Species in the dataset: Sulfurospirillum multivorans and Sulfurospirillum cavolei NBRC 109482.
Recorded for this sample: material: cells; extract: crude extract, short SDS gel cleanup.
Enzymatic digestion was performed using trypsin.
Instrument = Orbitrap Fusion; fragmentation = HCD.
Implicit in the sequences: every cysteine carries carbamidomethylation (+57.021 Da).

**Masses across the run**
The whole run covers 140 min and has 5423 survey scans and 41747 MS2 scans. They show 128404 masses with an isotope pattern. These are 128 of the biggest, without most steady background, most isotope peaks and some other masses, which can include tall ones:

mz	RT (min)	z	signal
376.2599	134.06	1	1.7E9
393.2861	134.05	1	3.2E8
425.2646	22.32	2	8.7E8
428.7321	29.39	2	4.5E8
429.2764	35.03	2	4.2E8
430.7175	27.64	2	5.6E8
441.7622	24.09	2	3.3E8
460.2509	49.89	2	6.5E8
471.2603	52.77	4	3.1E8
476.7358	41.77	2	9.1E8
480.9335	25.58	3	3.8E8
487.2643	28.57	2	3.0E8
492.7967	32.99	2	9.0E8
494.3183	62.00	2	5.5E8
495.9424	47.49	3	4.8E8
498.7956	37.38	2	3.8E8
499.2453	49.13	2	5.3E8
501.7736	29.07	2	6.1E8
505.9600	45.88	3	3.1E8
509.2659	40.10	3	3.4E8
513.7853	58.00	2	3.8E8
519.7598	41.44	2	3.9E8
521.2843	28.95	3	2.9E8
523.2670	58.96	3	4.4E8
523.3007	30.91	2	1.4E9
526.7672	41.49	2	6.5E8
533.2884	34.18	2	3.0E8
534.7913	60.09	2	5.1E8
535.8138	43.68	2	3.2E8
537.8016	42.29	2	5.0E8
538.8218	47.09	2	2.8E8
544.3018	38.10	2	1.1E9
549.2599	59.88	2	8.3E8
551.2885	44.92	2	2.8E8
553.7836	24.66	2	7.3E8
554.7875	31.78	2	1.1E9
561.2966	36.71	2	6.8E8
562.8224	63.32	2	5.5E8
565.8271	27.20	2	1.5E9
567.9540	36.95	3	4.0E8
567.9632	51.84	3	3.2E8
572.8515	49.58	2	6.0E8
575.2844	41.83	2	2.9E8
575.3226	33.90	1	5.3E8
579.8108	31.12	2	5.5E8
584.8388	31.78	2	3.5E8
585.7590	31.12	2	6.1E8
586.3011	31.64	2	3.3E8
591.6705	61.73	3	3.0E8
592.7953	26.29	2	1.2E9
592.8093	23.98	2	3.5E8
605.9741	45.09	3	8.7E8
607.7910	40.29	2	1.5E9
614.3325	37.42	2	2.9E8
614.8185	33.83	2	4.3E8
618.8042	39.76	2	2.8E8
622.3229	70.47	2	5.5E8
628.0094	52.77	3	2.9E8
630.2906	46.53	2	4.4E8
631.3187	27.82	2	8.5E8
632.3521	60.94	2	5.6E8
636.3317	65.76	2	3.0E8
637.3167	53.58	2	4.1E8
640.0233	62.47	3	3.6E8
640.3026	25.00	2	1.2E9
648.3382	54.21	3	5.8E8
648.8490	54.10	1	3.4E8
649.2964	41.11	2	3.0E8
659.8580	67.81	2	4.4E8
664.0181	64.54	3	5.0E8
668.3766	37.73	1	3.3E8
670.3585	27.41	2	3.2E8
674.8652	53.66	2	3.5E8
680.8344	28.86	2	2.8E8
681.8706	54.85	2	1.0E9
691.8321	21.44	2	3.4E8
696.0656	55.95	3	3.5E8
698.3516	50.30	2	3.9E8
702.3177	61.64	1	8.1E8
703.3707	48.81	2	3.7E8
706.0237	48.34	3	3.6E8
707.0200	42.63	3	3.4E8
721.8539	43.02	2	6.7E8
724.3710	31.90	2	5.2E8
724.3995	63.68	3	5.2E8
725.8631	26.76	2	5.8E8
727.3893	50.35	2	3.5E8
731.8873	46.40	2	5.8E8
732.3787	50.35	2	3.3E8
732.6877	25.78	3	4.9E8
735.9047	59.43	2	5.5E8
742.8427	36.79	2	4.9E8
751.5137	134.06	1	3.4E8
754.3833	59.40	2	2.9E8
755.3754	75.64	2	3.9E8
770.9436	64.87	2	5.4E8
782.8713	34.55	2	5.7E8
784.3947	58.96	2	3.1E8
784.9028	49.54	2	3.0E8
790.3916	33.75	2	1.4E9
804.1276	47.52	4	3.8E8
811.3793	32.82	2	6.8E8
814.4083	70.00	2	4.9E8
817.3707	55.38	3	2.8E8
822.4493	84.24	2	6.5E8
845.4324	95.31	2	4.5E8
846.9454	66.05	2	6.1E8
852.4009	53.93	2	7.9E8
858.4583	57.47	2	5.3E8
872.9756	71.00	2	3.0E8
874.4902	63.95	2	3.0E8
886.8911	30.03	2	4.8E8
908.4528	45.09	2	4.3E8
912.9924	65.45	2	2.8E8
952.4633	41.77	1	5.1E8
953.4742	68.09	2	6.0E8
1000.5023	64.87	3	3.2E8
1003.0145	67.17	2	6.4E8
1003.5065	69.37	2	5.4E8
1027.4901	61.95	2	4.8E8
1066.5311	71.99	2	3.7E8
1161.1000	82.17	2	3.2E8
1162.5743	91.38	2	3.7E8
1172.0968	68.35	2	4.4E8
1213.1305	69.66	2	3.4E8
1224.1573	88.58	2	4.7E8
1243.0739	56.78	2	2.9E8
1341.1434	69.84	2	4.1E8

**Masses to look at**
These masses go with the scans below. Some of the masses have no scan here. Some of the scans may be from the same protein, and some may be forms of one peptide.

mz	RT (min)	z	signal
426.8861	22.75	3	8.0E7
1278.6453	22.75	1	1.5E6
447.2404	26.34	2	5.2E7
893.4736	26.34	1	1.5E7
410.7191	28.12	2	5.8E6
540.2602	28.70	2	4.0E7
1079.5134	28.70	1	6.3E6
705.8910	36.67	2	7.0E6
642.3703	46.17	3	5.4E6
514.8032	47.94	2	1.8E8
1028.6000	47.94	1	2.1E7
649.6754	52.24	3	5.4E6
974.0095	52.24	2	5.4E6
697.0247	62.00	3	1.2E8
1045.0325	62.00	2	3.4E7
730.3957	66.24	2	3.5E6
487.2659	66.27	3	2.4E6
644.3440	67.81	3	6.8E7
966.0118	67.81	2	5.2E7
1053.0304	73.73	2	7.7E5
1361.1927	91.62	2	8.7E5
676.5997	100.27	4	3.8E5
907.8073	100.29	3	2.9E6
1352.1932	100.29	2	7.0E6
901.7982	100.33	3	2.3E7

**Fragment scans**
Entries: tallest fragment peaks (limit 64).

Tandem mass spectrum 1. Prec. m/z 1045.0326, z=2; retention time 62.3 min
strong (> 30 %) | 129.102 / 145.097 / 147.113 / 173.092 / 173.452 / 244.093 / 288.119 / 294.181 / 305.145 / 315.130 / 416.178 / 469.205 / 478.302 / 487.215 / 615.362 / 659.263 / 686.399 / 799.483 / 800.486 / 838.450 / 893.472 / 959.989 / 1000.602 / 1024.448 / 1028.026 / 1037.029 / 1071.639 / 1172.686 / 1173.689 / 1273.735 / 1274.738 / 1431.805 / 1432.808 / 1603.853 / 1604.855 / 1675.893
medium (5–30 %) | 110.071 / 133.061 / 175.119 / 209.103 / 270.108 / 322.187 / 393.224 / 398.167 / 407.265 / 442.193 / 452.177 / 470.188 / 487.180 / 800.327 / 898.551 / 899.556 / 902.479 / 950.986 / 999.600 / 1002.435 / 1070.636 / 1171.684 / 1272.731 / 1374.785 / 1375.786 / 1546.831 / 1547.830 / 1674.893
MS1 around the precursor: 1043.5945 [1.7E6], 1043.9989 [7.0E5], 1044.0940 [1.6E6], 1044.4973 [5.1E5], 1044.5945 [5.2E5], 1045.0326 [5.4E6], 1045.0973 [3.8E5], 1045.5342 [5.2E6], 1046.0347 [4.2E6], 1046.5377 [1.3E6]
Rank 1: TADQAGDGTTTATVLAHAIFK
Reliability: 0.99
Protein: Chaperonin GroEL (groL, A0AA86AMM9)
Matched peaks: y1 (147.113) | y2 (294.181) | y3 (407.265) | y4 (478.302) | y5 (615.362) | y6 (686.399) | y7 (799.483) | y8 (898.551) | y9 (999.600) | y10 (1070.636) | y11 (1171.684) | y12 (1272.731) | b2 (173.092) | b3 (288.119) | b4 (416.178) | b5 (487.215) | b7 (659.263) | y1-H2O (129.102) | b3-H2O (270.108) | b4-H2O (398.167) | b5-H2O (469.205) | b5-NH3 (470.188) | a2 (145.097) | int AGD (244.093) | int ADQ (315.130) | int LAH (322.187) | int LAHA (393.224) | imm(H) (110.071)

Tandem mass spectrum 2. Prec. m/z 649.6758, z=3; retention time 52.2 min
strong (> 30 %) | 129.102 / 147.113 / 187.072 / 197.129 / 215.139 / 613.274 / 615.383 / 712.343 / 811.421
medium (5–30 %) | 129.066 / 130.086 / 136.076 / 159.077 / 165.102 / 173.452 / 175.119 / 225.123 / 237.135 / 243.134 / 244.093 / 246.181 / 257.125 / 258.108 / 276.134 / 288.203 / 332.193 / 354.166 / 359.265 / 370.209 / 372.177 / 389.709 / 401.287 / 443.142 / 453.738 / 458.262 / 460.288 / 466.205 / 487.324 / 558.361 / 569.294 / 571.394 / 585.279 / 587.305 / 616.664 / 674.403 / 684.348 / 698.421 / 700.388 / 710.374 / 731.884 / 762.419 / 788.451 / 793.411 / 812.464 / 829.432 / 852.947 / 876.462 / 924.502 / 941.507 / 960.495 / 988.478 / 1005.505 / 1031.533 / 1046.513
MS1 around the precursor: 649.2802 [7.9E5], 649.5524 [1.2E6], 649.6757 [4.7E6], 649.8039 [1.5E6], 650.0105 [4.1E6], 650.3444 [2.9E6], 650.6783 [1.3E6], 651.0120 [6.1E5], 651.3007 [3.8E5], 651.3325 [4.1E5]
Rank 1: EIELKDTIENM(ox)GAQLVK
Reliability: 0.99
Protein: Chaperonin GroEL (groL, A0AA86AMM9)
Matched peaks: y1 (147.113) | y2 (246.181) | y3 (359.265) | y4 (487.324) | y5 (558.361) | y6 (615.383) | y7 (762.419) | y8 (876.462) | y9 (1005.505) | y13++ (731.884) | y15++ (852.947) | b2 (243.134) | b3 (372.177) | b7 (829.432) | y1-H2O (129.102) | y1-NH3 (130.086) | y7-CH4SO (698.421) | y8-CH4SO (812.464) | y9-CH4SO (941.507) | y9-NH3 (988.478) | b2-H2O (225.123) | b3-H2O (354.166) | b6-H2O (710.374) | b7-H2O (811.421) | b8-H2O (924.502) | a2 (215.139) | int GA (129.066) | int EN (244.093) | int GAQ (257.125) | int GAQL (370.209) | int LKDT (458.262)

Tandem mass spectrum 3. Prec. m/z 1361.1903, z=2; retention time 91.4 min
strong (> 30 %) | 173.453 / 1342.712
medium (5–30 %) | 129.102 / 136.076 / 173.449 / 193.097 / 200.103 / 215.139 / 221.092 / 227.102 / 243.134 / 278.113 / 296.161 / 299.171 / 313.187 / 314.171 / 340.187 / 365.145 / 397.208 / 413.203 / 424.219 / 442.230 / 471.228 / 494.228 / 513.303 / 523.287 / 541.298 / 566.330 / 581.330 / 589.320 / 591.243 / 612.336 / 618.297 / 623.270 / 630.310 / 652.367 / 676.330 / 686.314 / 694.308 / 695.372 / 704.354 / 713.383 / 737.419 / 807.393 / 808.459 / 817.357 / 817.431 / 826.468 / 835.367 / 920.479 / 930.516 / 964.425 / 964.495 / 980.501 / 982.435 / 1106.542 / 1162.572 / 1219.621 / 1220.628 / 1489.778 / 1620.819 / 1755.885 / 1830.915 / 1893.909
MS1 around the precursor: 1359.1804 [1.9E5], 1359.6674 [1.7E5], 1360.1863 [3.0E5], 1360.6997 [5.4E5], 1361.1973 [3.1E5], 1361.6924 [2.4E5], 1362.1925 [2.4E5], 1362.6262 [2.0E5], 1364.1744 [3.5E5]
Rank 1: EIAQVATISANSDTVIGELIAEAM(ox)EK isolated at M+2
Reliability: 0.98
Protein: Chaperonin GroEL (groL, A0AA86AMM9)
Matched peaks: y4 (494.228) | y5 (623.270) | y6 (694.308) | y7 (807.393) | y8 (920.479) | y10 (1106.542) | y11 (1219.621) | y18 (1893.909) | b2 (243.134) | b3 (314.171) | b4 (442.230) | b5 (541.298) | b6 (612.336) | b7 (713.383) | b8 (826.468) | y1-H2O (129.102) | y6-CH4SO (630.310) | b3-H2O (296.161) | b4-H2O (424.219) | b5-H2O (523.287) | b7-H2O (695.372) | b8-H2O (808.459) | a2 (215.139) | a5 (513.303) | int AQV (299.171) | int IAQ (313.187) | y11 13C (1220.628)

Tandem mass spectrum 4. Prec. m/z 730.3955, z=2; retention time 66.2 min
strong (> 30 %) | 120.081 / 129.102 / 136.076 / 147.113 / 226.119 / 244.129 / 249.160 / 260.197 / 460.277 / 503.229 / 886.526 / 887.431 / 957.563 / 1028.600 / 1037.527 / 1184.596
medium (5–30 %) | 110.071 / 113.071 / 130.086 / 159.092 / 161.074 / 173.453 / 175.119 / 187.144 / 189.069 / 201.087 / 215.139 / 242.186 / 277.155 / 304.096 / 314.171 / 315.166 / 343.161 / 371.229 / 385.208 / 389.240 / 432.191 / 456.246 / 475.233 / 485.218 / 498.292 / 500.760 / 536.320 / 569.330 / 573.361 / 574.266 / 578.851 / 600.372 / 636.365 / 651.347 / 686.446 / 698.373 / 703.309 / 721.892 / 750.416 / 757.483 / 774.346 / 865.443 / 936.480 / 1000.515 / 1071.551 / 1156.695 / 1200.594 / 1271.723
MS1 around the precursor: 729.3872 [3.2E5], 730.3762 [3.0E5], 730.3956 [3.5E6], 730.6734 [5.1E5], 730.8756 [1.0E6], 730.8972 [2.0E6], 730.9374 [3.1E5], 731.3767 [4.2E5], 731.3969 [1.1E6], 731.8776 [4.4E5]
Rank 1: GMDKAAEAIIAELK
Reliability: 0.99
Protein: Chaperonin GroEL (groL, A0AA86AMM9)
Matched peaks: y1 (147.113) | y2 (260.197) | y3 (389.240) | y4 (460.277) | y5 (573.361) | y6 (686.446) | y7 (757.483) | y8 (886.526) | y9 (957.563) | y10 (1028.600) | y11 (1156.695) | y11++ (578.851) | y12 (1271.723) | y12++ (636.365) | b2 (189.069) | b3 (304.096) | b4 (432.191) | b5 (503.229) | b6 (574.266) | b7 (703.309) | b8 (774.346) | b9 (887.431) | b10 (1000.515) | b10++ (500.760) | b11 (1071.551) | b12 (1200.594) | y1-H2O (129.102) | y1-NH3 (130.086) | y2-H2O (242.186) | y3-H2O (371.229) | b5-H2O (485.218) | a2 (161.074) | a5 (475.233) | int AE (201.087) | int DK (244.129) | int EAI (314.171) | int DKA (315.166) | int AAEA (343.161) | int AEAI (385.208)
Likely also present: YLFTADVDYVVR (2+, m/z 730.88): y1 (175.119) | b2 (277.155) | y4 (536.320) | y5 (651.347) | y6 (750.416) | y7 (865.443) | y8 (936.480) | y9 (1037.527) | y10 (1184.596)

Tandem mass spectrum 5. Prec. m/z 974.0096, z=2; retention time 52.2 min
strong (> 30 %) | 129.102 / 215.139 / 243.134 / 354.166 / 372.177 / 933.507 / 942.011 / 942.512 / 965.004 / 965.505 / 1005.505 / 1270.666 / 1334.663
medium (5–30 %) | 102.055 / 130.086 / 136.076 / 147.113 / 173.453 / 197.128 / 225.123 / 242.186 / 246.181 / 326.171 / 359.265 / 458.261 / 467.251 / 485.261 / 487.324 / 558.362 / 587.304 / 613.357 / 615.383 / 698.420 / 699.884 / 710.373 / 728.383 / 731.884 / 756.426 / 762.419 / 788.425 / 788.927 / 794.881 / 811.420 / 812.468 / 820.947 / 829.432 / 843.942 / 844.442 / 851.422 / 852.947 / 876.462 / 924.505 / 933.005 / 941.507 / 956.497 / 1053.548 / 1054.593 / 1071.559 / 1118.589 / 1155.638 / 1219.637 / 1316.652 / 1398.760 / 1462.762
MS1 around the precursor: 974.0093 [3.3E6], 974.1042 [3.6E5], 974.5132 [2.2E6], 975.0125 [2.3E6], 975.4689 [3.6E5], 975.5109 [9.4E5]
Same neutral mass as scan 2, in a different charge state and at about the same time. Recurring here: scan 2's y4, y5, y6, y7, y8, y9, y13++ and y15++.
Rank 1: EIELKDTIENM(ox)GAQLVK
Reliability: 0.99
Protein: Chaperonin GroEL (groL, A0AA86AMM9)
Matched peaks: y1 (147.113) | y2 (246.181) | y3 (359.265) | y4 (487.324) | y5 (558.362) | y6 (615.383) | y7 (762.419) | y8 (876.462) | y9 (1005.505) | y10 (1118.589) | y11 (1219.637) | y12 (1334.663) | y13 (1462.762) | y13++ (731.884) | y14++ (788.425) | y15++ (852.947) | b2 (243.134) | b3 (372.177) | b4 (485.261) | b5 (613.357) | b6 (728.383) | b7 (829.432) | b8 (942.512) | b9 (1071.559) | b14++ (794.881) | b15++ (851.422) | y1-H2O (129.102) | y1-NH3 (130.086) | y7-CH4SO (698.420) | y8-CH4SO (812.468) | y9-CH4SO (941.507) | y10-CH4SO (1054.593) | y11-CH4SO (1155.638) | y12-CH4SO (1270.666) | y12-H2O (1316.652) | y13-CH4SO (1398.760) | y13-CH4SO++ (699.884) | y14-CH4SO++ (756.426) | y15-CH4SO++ (820.947) | y15-H2O++ (843.942) | b2-H2O (225.123) | b3-H2O (354.166) | b4-H2O (467.251) | b6-H2O (710.373) | b7-H2O (811.420) | b8-H2O (924.505) | b9-H2O (1053.548) | a1 (102.055) | a2 (215.139) | parent-CH4SO++ (942.011) | parent-H2O++ (965.004) | parent-NH3++ (965.505) | int LK (242.186) | int LKDT (458.261) | y14++ 13C (788.927) | y15-H2O++ 13C (844.442)

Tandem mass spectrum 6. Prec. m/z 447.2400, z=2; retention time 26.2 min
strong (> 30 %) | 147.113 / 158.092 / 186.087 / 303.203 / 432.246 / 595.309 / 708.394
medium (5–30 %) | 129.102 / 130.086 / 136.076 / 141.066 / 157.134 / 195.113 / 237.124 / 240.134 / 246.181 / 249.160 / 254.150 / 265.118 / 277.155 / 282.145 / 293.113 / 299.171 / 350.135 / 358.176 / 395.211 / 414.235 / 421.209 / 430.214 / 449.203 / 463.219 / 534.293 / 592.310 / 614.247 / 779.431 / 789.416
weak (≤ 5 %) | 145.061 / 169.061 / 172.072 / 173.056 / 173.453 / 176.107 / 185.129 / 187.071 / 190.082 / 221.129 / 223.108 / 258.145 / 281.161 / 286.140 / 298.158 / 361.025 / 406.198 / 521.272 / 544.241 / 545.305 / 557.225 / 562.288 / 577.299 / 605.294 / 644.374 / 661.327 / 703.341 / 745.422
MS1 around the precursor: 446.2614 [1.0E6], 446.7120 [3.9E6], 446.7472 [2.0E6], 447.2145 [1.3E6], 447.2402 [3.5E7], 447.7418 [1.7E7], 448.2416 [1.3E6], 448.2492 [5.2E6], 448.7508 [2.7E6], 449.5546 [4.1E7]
Rank 1: NALYEGVK
Reliability: 0.99
Protein: Chaperonin GroEL (groL, A0AA86AMM9)
Matched peaks: y1 (147.113) | y2 (246.181) | y3 (303.203) | y4 (432.246) | y5 (595.309) | y5++ (298.158) | y6 (708.394) | y7 (779.431) | b2 (186.087) | b3 (299.171) | y1-H2O (129.102) | y1-NH3 (130.086) | y4-H2O (414.235) | y5-H2O (577.299) | b2-NH3 (169.061) | b3-H2O (281.161) | b3-NH3 (282.145) | a2 (158.092) | int AL-CO (157.134) | int AL (185.129) | int EG (187.071) | int LY-CO (249.160) | int YE-CO (265.118) | int LY (277.155) | int EGV (286.140) | int YE (293.113) | int YEG (350.135) | int LYE (406.198) | int YEGV (449.203) | int LYEG (463.219) | imm(Y) (136.076)

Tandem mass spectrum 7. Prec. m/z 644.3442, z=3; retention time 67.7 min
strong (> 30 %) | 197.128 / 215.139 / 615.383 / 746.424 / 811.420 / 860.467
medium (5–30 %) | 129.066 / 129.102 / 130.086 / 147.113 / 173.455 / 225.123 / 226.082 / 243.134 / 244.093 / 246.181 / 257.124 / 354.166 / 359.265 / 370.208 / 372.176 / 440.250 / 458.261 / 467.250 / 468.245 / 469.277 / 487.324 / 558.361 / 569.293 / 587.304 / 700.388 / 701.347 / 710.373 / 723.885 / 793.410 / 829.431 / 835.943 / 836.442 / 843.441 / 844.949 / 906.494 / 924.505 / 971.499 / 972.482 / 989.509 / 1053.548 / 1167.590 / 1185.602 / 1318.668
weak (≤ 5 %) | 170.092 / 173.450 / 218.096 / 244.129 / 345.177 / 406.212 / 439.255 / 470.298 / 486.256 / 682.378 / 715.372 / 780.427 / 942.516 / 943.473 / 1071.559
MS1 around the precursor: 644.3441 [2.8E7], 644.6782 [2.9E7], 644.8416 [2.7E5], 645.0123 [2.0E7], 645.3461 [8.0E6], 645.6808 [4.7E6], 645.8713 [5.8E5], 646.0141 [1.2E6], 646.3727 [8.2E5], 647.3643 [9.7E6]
Compared with scan 5, the neutral mass is about 15.99 Da lighter. Shared peaks include scan 5's b8, b9, y1, y2, y3, y4, y5 and y6. Moved by the same mass, divided by the ion's charge: scan 5's y7 to 746.424, y8 to 860.467, y9 to 989.509, y12 to 1318.668, y13++ to 723.885.
Rank 1: EIELKDTIENMGAQLVK
Reliability: 0.99
Protein: Chaperonin GroEL (groL, A0AA86AMM9)
Matched peaks: y1 (147.113) | y2 (246.181) | y3 (359.265) | y4 (487.324) | y5 (558.361) | y6 (615.383) | y7 (746.424) | y8 (860.467) | y9 (989.509) | y12 (1318.668) | y13++ (723.885) | y14++ (780.427) | y15++ (844.949) | b2 (243.134) | b3 (372.176) | b7 (829.431) | b8 (942.516) | b9 (1071.559) | b10 (1185.602) | y1-H2O (129.102) | y1-NH3 (130.086) | y4-NH3 (470.298) | y9-H2O (971.499) | y9-NH3 (972.482) | y9-H2O++ (486.256) | y13-NH3++ (715.372) | y15-H2O++ (835.943) | y15-NH3++ (836.442) | b2-H2O (225.123) | b3-H2O (354.166) | b4-H2O (467.250) | b6-H2O (710.373) | b7-H2O (811.420) | b7-H2O++ (406.212) | b8-H2O (924.505) | b9-H2O (1053.548) | b10-H2O (1167.590) | a2 (215.139) | int GA (129.066) | int EN-H2O (226.082) | int EN (244.093) | int KD (244.129) | int GAQ (257.124) | int KDT (345.177) | int GAQL (370.208) | int LKDT (458.261)

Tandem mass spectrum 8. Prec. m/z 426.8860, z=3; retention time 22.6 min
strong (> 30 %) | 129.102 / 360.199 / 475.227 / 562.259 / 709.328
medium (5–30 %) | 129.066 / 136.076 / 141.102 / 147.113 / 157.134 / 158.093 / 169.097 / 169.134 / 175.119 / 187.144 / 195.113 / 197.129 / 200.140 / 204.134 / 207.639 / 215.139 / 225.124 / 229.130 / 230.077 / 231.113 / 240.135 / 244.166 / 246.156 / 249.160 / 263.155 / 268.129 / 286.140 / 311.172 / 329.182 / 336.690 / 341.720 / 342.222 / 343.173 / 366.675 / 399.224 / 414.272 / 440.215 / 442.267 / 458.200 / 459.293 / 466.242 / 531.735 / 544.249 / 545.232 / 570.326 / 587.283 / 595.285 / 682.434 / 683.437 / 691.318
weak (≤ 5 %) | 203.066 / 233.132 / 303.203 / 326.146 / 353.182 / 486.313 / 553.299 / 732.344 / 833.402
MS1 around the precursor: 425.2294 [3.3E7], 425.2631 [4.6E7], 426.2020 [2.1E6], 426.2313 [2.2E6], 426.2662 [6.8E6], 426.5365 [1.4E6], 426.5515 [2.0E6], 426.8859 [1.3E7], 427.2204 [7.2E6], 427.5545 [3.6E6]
Rank 1: AKEIQFSDNAR
Reliability: 0.99
Protein: Chaperonin GroEL (groL, A0AA86AMM9)
Matched peaks: y1 (175.119) | y2 (246.156) | y3 (360.199) | y4 (475.227) | y5 (562.259) | y6 (709.328) | b2 (200.140) | b3 (329.182) | b4 (442.267) | b5 (570.326) | y1-NH3 (158.093) | y2-NH3 (229.130) | y3-NH3 (343.173) | y4-NH3 (458.200) | y5-H2O (544.249) | y5-NH3 (545.232) | y6-H2O (691.318) | b3-H2O (311.172) | b5-NH3 (553.299) | a4 (414.272) | int SD (203.066) | int DN (230.077)

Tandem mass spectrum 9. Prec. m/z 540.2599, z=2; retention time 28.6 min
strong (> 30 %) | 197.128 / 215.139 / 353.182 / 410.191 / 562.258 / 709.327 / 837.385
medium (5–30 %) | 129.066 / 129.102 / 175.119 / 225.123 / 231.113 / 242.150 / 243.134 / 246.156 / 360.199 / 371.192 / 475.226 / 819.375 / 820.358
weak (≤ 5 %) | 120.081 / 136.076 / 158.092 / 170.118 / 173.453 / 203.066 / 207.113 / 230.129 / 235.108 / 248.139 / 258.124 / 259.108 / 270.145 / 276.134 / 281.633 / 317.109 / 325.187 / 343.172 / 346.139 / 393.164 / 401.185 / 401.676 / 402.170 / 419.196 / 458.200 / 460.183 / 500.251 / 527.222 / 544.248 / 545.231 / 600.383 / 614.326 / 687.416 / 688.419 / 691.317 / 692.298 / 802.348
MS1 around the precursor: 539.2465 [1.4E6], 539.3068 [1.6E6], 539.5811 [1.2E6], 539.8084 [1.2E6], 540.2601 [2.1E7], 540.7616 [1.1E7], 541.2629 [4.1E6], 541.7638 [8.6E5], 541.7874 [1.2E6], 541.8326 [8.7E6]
Against scan 8, this peptide measures about 199.13 Da lighter. Recurring here: that scan's y1, y2, y3, y4, y5 and y6. Moved by the same mass: scan 8's b4 to 243.134 (b2 here), b5 to 371.192 (b3 here).
Rank 1: EIQFSDNAR
Reliability: 0.99
Protein: Chaperonin GroEL (groL, A0AA86AMM9)
Matched peaks: y1 (175.119) | y2 (246.156) | y3 (360.199) | y4 (475.226) | y5 (562.258) | y5++ (281.633) | y6 (709.327) | y7 (837.385) | y7++ (419.196) | b2 (243.134) | b3 (371.192) | y1-NH3 (158.092) | y3-NH3 (343.172) | y4-NH3 (458.200) | y5-H2O (544.248) | y5-NH3 (545.231) | y6-H2O (691.317) | y6-NH3 (692.298) | y7-H2O (819.375) | y7-NH3 (820.358) | y7-H2O++ (410.191) | b2-H2O (225.123) | b3-H2O (353.182) | b4-H2O (500.251) | a2 (215.139) | int SD (203.066) | int FS-CO (207.113) | int FS (235.108) | int IQ (242.150) | int QF-CO (248.139) | int QF (276.134) | int SDN (317.109) | imm(F) (120.081)

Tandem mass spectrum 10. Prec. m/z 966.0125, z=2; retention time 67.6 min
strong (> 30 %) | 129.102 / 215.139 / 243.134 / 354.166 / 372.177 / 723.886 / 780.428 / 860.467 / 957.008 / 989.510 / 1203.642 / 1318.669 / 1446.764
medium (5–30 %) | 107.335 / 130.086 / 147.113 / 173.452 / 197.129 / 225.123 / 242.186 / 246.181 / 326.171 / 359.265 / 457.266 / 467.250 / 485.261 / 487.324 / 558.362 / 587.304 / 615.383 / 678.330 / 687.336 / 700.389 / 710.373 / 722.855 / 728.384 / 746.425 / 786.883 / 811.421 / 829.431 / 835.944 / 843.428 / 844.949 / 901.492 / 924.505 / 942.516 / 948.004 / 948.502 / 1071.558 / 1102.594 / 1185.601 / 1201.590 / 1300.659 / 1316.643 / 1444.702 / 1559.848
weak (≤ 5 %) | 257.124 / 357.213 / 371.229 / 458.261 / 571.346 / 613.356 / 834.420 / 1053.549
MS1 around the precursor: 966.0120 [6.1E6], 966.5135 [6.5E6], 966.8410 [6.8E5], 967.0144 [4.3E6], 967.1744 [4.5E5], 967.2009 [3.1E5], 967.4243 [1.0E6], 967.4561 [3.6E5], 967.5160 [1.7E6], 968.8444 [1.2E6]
Same neutral mass as scan 7, at another charge and at about the same time. Shared peaks include scan 7's y6, y7, y8, y9, y12, y13++, y14++ and y15++.
Rank 1: EIELKDTIENMGAQLVK
Reliability: 0.99
Protein: Chaperonin GroEL (groL, A0AA86AMM9)
Matched peaks: y1 (147.113) | y2 (246.181) | y3 (359.265) | y4 (487.324) | y5 (558.362) | y6 (615.383) | y7 (746.425) | y8 (860.467) | y9 (989.510) | y10 (1102.594) | y11 (1203.642) | y12 (1318.669) | y13 (1446.764) | y13++ (723.886) | y14 (1559.848) | y14++ (780.428) | y15++ (844.949) | y16++ (901.492) | b2 (243.134) | b3 (372.177) | b4 (485.261) | b5 (613.356) | b6 (728.384) | b7 (829.431) | b8 (942.516) | b9 (1071.558) | b10 (1185.601) | b11 (1316.643) | b12++ (687.336) | b13 (1444.702) | b13++ (722.855) | b14++ (786.883) | b15++ (843.428) | y1-H2O (129.102) | y1-NH3 (130.086) | y12-H2O (1300.659) | y15-H2O++ (835.944) | b2-H2O (225.123) | b3-H2O (354.166) | b4-H2O (467.250) | b6-H2O (710.373) | b7-H2O (811.421) | b8-H2O (924.505) | b9-H2O (1053.549) | b12-H2O++ (678.330) | b15-H2O++ (834.420) | a2 (215.139) | a4 (457.266) | a6 (700.389) | parent-H2O++ (957.008) | int LK (242.186) | int GAQ (257.124) | int LKD (357.213) | int ELK (371.229) | int LKDT (458.261)

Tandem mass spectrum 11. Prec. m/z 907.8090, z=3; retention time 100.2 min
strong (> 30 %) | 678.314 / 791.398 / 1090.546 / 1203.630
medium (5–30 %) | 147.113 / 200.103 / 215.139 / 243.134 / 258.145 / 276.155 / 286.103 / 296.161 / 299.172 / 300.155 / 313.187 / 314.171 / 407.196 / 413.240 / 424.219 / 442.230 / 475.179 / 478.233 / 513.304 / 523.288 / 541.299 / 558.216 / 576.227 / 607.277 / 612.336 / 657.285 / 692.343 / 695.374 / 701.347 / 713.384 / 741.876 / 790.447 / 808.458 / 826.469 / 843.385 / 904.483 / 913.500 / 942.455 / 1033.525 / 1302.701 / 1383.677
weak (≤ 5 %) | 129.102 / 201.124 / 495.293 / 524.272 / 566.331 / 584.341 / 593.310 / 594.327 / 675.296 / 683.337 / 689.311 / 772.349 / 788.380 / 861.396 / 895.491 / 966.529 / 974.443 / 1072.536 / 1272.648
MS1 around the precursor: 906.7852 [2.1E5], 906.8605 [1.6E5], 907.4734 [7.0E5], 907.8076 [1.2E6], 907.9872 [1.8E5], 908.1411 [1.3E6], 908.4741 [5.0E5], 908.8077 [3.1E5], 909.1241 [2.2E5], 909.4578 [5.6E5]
Rank 1: EIAQVATISANSDTVIGELIAEAM(ox)EK isolated at M+2
Reliability: 0.90
Protein: Chaperonin GroEL (groL, A0AA86AMM9)
Matched peaks: y1 (147.113) | y2 (276.155) | b2 (243.134) | b3 (314.171) | b4 (442.230) | b5 (541.299) | b6 (612.336) | b7 (713.384) | b8 (826.469) | b9 (913.500) | y1-H2O (129.102) | y2-H2O (258.145) | b3-H2O (296.161) | b4-H2O (424.219) | b5-H2O (523.288) | b5-NH3 (524.272) | b6-H2O (594.327) | b7-H2O (695.374) | b8-H2O (808.458) | b9-H2O (895.491) | b10-H2O (966.529) | b14-H2O (1383.677) | a2 (215.139) | a5 (513.304) | a6 (584.341) | int AQV (299.172) | int IGE (300.155) | int IAQ (313.187) | int IGEL (413.240)

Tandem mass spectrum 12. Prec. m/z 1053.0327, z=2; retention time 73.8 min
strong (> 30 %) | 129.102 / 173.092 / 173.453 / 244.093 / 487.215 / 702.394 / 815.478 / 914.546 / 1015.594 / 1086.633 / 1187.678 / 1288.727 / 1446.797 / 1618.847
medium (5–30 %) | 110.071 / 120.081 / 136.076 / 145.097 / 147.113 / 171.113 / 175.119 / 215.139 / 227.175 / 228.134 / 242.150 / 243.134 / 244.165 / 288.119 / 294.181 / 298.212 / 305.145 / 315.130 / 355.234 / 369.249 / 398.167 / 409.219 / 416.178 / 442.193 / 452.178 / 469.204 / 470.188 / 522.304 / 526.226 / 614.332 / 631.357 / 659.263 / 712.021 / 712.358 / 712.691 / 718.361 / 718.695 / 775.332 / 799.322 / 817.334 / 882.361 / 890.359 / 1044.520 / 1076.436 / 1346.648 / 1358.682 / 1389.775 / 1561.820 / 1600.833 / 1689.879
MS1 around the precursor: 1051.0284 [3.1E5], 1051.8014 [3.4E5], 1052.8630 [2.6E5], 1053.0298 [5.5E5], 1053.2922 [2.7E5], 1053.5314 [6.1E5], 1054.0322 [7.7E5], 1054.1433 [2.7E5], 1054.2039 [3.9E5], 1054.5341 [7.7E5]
Compared with scan 1, this peptide measures about 16.00 Da heavier. The peaks in common include scan 1's b2, b3, b4, b5, b7, y1 and y2. Shifted by that mass: that scan's y5 to 631.357, y6 to 702.394, y7 to 815.478, y8 to 914.546, y9 to 1015.594.
Rank 1: TADQAGDGTTTATVLAH(ox)AIFK
Reliability: 0.70
Protein: Chaperonin GroEL (groL, A0AA86AMM9), if the peptide is right
Matched peaks: y1 (147.113) | y2 (294.181) | y5 (631.357) | y6 (702.394) | y7 (815.478) | y8 (914.546) | y9 (1015.594) | y10 (1086.633) | y11 (1187.678) | y12 (1288.727) | y13 (1389.775) | y14 (1446.797) | y15 (1561.820) | y16 (1618.847) | y17 (1689.879) | b2 (173.092) | b3 (288.119) | b4 (416.178) | b5 (487.215) | b7 (659.263) | b9 (817.334) | y1-H2O (129.102) | y5-NH3 (614.332) | y16-H2O (1600.833) | b4-H2O (398.167) | b5-H2O (469.204) | b5-NH3 (470.188) | b6-H2O (526.226) | b9-H2O (799.322) | a2 (145.097) | parent-NH3++ (1044.520) | int DQ (244.093) | int ADQ (315.130) | int LAH(ox)A (409.219) | imm(H) (110.071) | imm(F) (120.081)

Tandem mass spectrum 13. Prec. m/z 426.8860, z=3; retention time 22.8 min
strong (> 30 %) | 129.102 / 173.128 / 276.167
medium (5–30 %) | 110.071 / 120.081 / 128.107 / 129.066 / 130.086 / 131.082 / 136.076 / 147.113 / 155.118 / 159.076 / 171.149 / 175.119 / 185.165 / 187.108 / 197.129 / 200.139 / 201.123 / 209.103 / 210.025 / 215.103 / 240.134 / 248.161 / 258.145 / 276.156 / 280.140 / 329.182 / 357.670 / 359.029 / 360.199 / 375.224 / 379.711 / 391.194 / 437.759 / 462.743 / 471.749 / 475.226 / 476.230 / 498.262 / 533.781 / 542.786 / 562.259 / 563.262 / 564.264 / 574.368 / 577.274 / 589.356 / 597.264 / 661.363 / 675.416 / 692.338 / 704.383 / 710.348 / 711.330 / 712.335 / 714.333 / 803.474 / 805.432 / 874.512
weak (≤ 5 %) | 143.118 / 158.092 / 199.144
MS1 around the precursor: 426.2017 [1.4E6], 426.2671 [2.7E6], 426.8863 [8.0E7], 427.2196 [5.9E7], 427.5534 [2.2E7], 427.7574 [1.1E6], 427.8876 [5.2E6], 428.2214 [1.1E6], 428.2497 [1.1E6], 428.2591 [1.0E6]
Same precursor as scan 8 and at about the same time. Shared peaks include scan 8's b2, b3, y1, y3, y4 and y5.
Rank 1: AKEIQFSDNAR
Reliability: 0.90
Protein: Chaperonin GroEL (groL, A0AA86AMM9)
Matched peaks: y1 (175.119) | y3 (360.199) | y4 (475.226) | y5 (562.259) | b2 (200.139) | b3 (329.182) | y1-NH3 (158.092) | imm(F) (120.081)

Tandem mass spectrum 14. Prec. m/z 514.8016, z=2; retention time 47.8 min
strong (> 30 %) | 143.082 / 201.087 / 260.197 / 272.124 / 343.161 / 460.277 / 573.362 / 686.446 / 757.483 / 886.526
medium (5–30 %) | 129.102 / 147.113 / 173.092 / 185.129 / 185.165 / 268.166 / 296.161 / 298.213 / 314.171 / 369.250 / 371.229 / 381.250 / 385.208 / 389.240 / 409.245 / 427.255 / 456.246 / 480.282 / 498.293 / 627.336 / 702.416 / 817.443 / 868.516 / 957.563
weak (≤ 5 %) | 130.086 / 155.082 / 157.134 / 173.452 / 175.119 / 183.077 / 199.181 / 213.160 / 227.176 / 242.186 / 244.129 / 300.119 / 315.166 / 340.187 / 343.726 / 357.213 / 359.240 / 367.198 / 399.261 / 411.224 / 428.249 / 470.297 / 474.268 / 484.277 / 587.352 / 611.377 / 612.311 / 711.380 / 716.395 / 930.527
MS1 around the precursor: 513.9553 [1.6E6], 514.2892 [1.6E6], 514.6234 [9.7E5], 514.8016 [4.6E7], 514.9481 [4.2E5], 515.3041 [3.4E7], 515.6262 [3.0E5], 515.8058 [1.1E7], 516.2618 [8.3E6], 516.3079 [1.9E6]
Relative to scan 4, the neutral mass is about 431.19 Da lighter. Shared peaks include that scan's y2, y3, y4, y5, y6, y7, y8 and y9. Moved by the same mass: that scan's b6 to 143.082 (b2 here), b7 to 272.124 (b3 here), b8 to 343.161 (b4 here), b9 to 456.246 (b5 here).
Rank 1: AAEAIIAELK
Reliability: 0.99
Protein: Chaperonin GroEL (groL, A0AA86AMM9)
Matched peaks: y1 (147.113) | y2 (260.197) | y3 (389.240) | y4 (460.277) | y5 (573.362) | y6 (686.446) | y6++ (343.726) | y7 (757.483) | y8 (886.526) | y9 (957.563) | b2 (143.082) | b3 (272.124) | b4 (343.161) | b5 (456.246) | y1-H2O (129.102) | y1-NH3 (130.086) | y2-H2O (242.186) | y3-H2O (371.229) | y8-H2O (868.516) | a3 (244.129) | a4 (315.166) | a5 (428.249) | int AI-CO (157.134) | int AE-CO (173.092) | int AE-H2O (183.077) | int AI (185.129) | int II-CO (199.181) | int AE (201.087) | int II (227.176) | int EAI-H2O (296.161) | int AII (298.213) | int EAI (314.171) | int AIIA (369.250) | int AEAI (385.208) | int EAII (427.255)

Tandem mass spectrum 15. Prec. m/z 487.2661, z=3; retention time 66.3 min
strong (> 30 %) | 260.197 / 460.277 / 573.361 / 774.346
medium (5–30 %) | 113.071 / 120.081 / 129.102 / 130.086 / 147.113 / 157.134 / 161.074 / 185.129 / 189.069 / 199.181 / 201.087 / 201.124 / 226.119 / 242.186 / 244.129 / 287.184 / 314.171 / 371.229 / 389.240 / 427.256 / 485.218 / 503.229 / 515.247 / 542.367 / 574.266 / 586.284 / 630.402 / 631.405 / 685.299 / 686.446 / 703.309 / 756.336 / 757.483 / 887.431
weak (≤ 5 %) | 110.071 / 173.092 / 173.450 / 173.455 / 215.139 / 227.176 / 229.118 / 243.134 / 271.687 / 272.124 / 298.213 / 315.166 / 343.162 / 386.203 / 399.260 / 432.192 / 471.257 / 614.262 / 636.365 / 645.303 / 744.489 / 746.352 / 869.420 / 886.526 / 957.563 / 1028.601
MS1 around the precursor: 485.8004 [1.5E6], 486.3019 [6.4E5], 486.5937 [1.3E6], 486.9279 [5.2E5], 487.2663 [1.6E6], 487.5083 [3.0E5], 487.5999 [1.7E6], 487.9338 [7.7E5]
The same neutral mass as scan 4, in a different charge state and at about the same time. The peaks in common include that scan's y4, y5, y6, y7, y8, y9, y10 and y12++.
Rank 1: GMDKAAEAIIAELK
Reliability: 0.99
Protein: Chaperonin GroEL (groL, A0AA86AMM9)
Matched peaks: y1 (147.113) | y2 (260.197) | y3 (389.240) | y4 (460.277) | y5 (573.361) | y5++ (287.184) | y6 (686.446) | y7 (757.483) | y8 (886.526) | y9 (957.563) | y10 (1028.601) | y12++ (636.365) | b2 (189.069) | b4 (432.192) | b5 (503.229) | b6 (574.266) | b7 (703.309) | b8 (774.346) | b9 (887.431) | y1-H2O (129.102) | y1-NH3 (130.086) | y2-H2O (242.186) | y3-H2O (371.229) | b5-H2O (485.218) | b7-H2O (685.299) | b8-H2O (756.336) | b9-H2O (869.420) | a2 (161.074) | a8 (746.352) | int AI-CO (157.134) | int AE-CO (173.092) | int AI (185.129) | int II-CO (199.181) | int AE (201.087) | int EL-CO (215.139) | int II (227.176) | int EL (243.134) | int DK (244.129) | int AAE (272.124) | int AII (298.213) | int EAI (314.171) | int DKA (315.166) | int AAEA (343.162) | int DKAA (386.203) | int EAII (427.256)

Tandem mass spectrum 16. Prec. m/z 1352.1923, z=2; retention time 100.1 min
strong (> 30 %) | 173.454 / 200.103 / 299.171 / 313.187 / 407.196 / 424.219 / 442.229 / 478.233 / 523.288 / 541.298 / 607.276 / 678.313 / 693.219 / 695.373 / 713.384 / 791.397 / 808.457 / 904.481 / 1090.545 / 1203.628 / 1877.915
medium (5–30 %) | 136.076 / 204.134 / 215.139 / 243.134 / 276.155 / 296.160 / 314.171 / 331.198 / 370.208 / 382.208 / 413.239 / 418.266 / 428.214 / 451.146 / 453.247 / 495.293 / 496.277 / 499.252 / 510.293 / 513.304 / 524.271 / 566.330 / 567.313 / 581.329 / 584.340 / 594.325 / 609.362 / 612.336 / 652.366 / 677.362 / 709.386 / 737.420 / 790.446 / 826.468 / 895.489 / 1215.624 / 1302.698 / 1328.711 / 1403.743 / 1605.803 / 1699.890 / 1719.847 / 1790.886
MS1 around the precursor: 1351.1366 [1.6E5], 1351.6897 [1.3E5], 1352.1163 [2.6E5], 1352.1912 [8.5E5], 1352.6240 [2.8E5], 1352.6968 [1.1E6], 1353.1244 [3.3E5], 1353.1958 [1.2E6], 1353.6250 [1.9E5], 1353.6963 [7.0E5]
Rank 1: EIAQVATISANSDTVIGELIAEAMEK
Reliability: 0.99
Protein: Chaperonin GroEL (groL, A0AA86AMM9)
Matched peaks: y2 (276.155) | y3 (407.196) | y4 (478.233) | y5 (607.276) | y6 (678.313) | y7 (791.397) | y8 (904.481) | y10 (1090.545) | y11 (1203.628) | y12 (1302.698) | y13 (1403.743) | y15 (1605.803) | y16 (1719.847) | y17 (1790.886) | y18 (1877.915) | b2 (243.134) | b3 (314.171) | b4 (442.229) | b5 (541.298) | b6 (612.336) | b7 (713.384) | b8 (826.468) | b3-H2O (296.160) | b4-H2O (424.219) | b5-H2O (523.288) | b5-NH3 (524.271) | b6-H2O (594.325) | b7-H2O (695.373) | b8-H2O (808.457) | b9-H2O (895.489) | a2 (215.139) | a5 (513.304) | a6 (584.340) | int AQ (200.103) | int AQV (299.171) | int IAQ (313.187) | int AQVA (370.208) | int IGEL (413.239)
Likely also present: QMYDGDMYGSGAVLSEAYIAYTIGK (2+, m/z 1352.12): y2 (204.134) | y4 (418.266) | y5 (581.329) | y6 (652.366) | y11 (1215.624) | y12 (1328.711) | y17 (1699.890)

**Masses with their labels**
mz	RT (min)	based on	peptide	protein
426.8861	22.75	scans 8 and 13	AKEIQFSDNAR	groL
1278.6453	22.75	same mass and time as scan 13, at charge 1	AKEIQFSDNAR	groL
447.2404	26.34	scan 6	NALYEGVK	groL
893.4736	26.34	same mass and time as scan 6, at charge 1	NALYEGVK	groL
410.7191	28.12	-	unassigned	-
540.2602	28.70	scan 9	EIQFSDNAR	groL
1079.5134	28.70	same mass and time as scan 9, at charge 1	EIQFSDNAR	groL
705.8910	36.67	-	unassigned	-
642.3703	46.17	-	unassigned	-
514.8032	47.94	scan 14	AAEAIIAELK	groL
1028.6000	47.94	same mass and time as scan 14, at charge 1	AAEAIIAELK	groL
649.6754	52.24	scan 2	EIELKDTIENM(ox)GAQLVK	groL
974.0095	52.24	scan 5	EIELKDTIENM(ox)GAQLVK	groL
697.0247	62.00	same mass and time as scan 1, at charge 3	TADQAGDGTTTATVLAHAIFK	groL
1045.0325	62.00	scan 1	TADQAGDGTTTATVLAHAIFK	groL
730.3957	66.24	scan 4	GMDKAAEAIIAELK	groL
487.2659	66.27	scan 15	GMDKAAEAIIAELK	groL
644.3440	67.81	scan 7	EIELKDTIENMGAQLVK	groL
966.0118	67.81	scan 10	EIELKDTIENMGAQLVK	groL
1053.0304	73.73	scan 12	TADQAGDGTTTATVLAH(ox)AIFK (uncertain)	groL, if the peptide is right
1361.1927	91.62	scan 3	EIAQVATISANSDTVIGELIAEAM(ox)EK isolated at M+2	groL
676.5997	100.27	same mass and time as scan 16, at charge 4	EIAQVATISANSDTVIGELIAEAMEK	groL
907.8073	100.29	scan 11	EIAQVATISANSDTVIGELIAEAM(ox)EK isolated at M+2	groL
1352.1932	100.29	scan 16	EIAQVATISANSDTVIGELIAEAMEK	groL
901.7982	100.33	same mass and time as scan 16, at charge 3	EIAQVATISANSDTVIGELIAEAMEK	groL

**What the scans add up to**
- Scans 1, 2, 3, 4, 5, 6, 7, 8, 9, 10, 11, 13, 14, 15 and 16: 8 peptides of Chaperonin GroEL (groL, A0AA86AMM9). These scans cover residues 2-20, 58-74, 80-100, 118-131 and 142-167 of its 546 residues. Scan 12 may belong here too.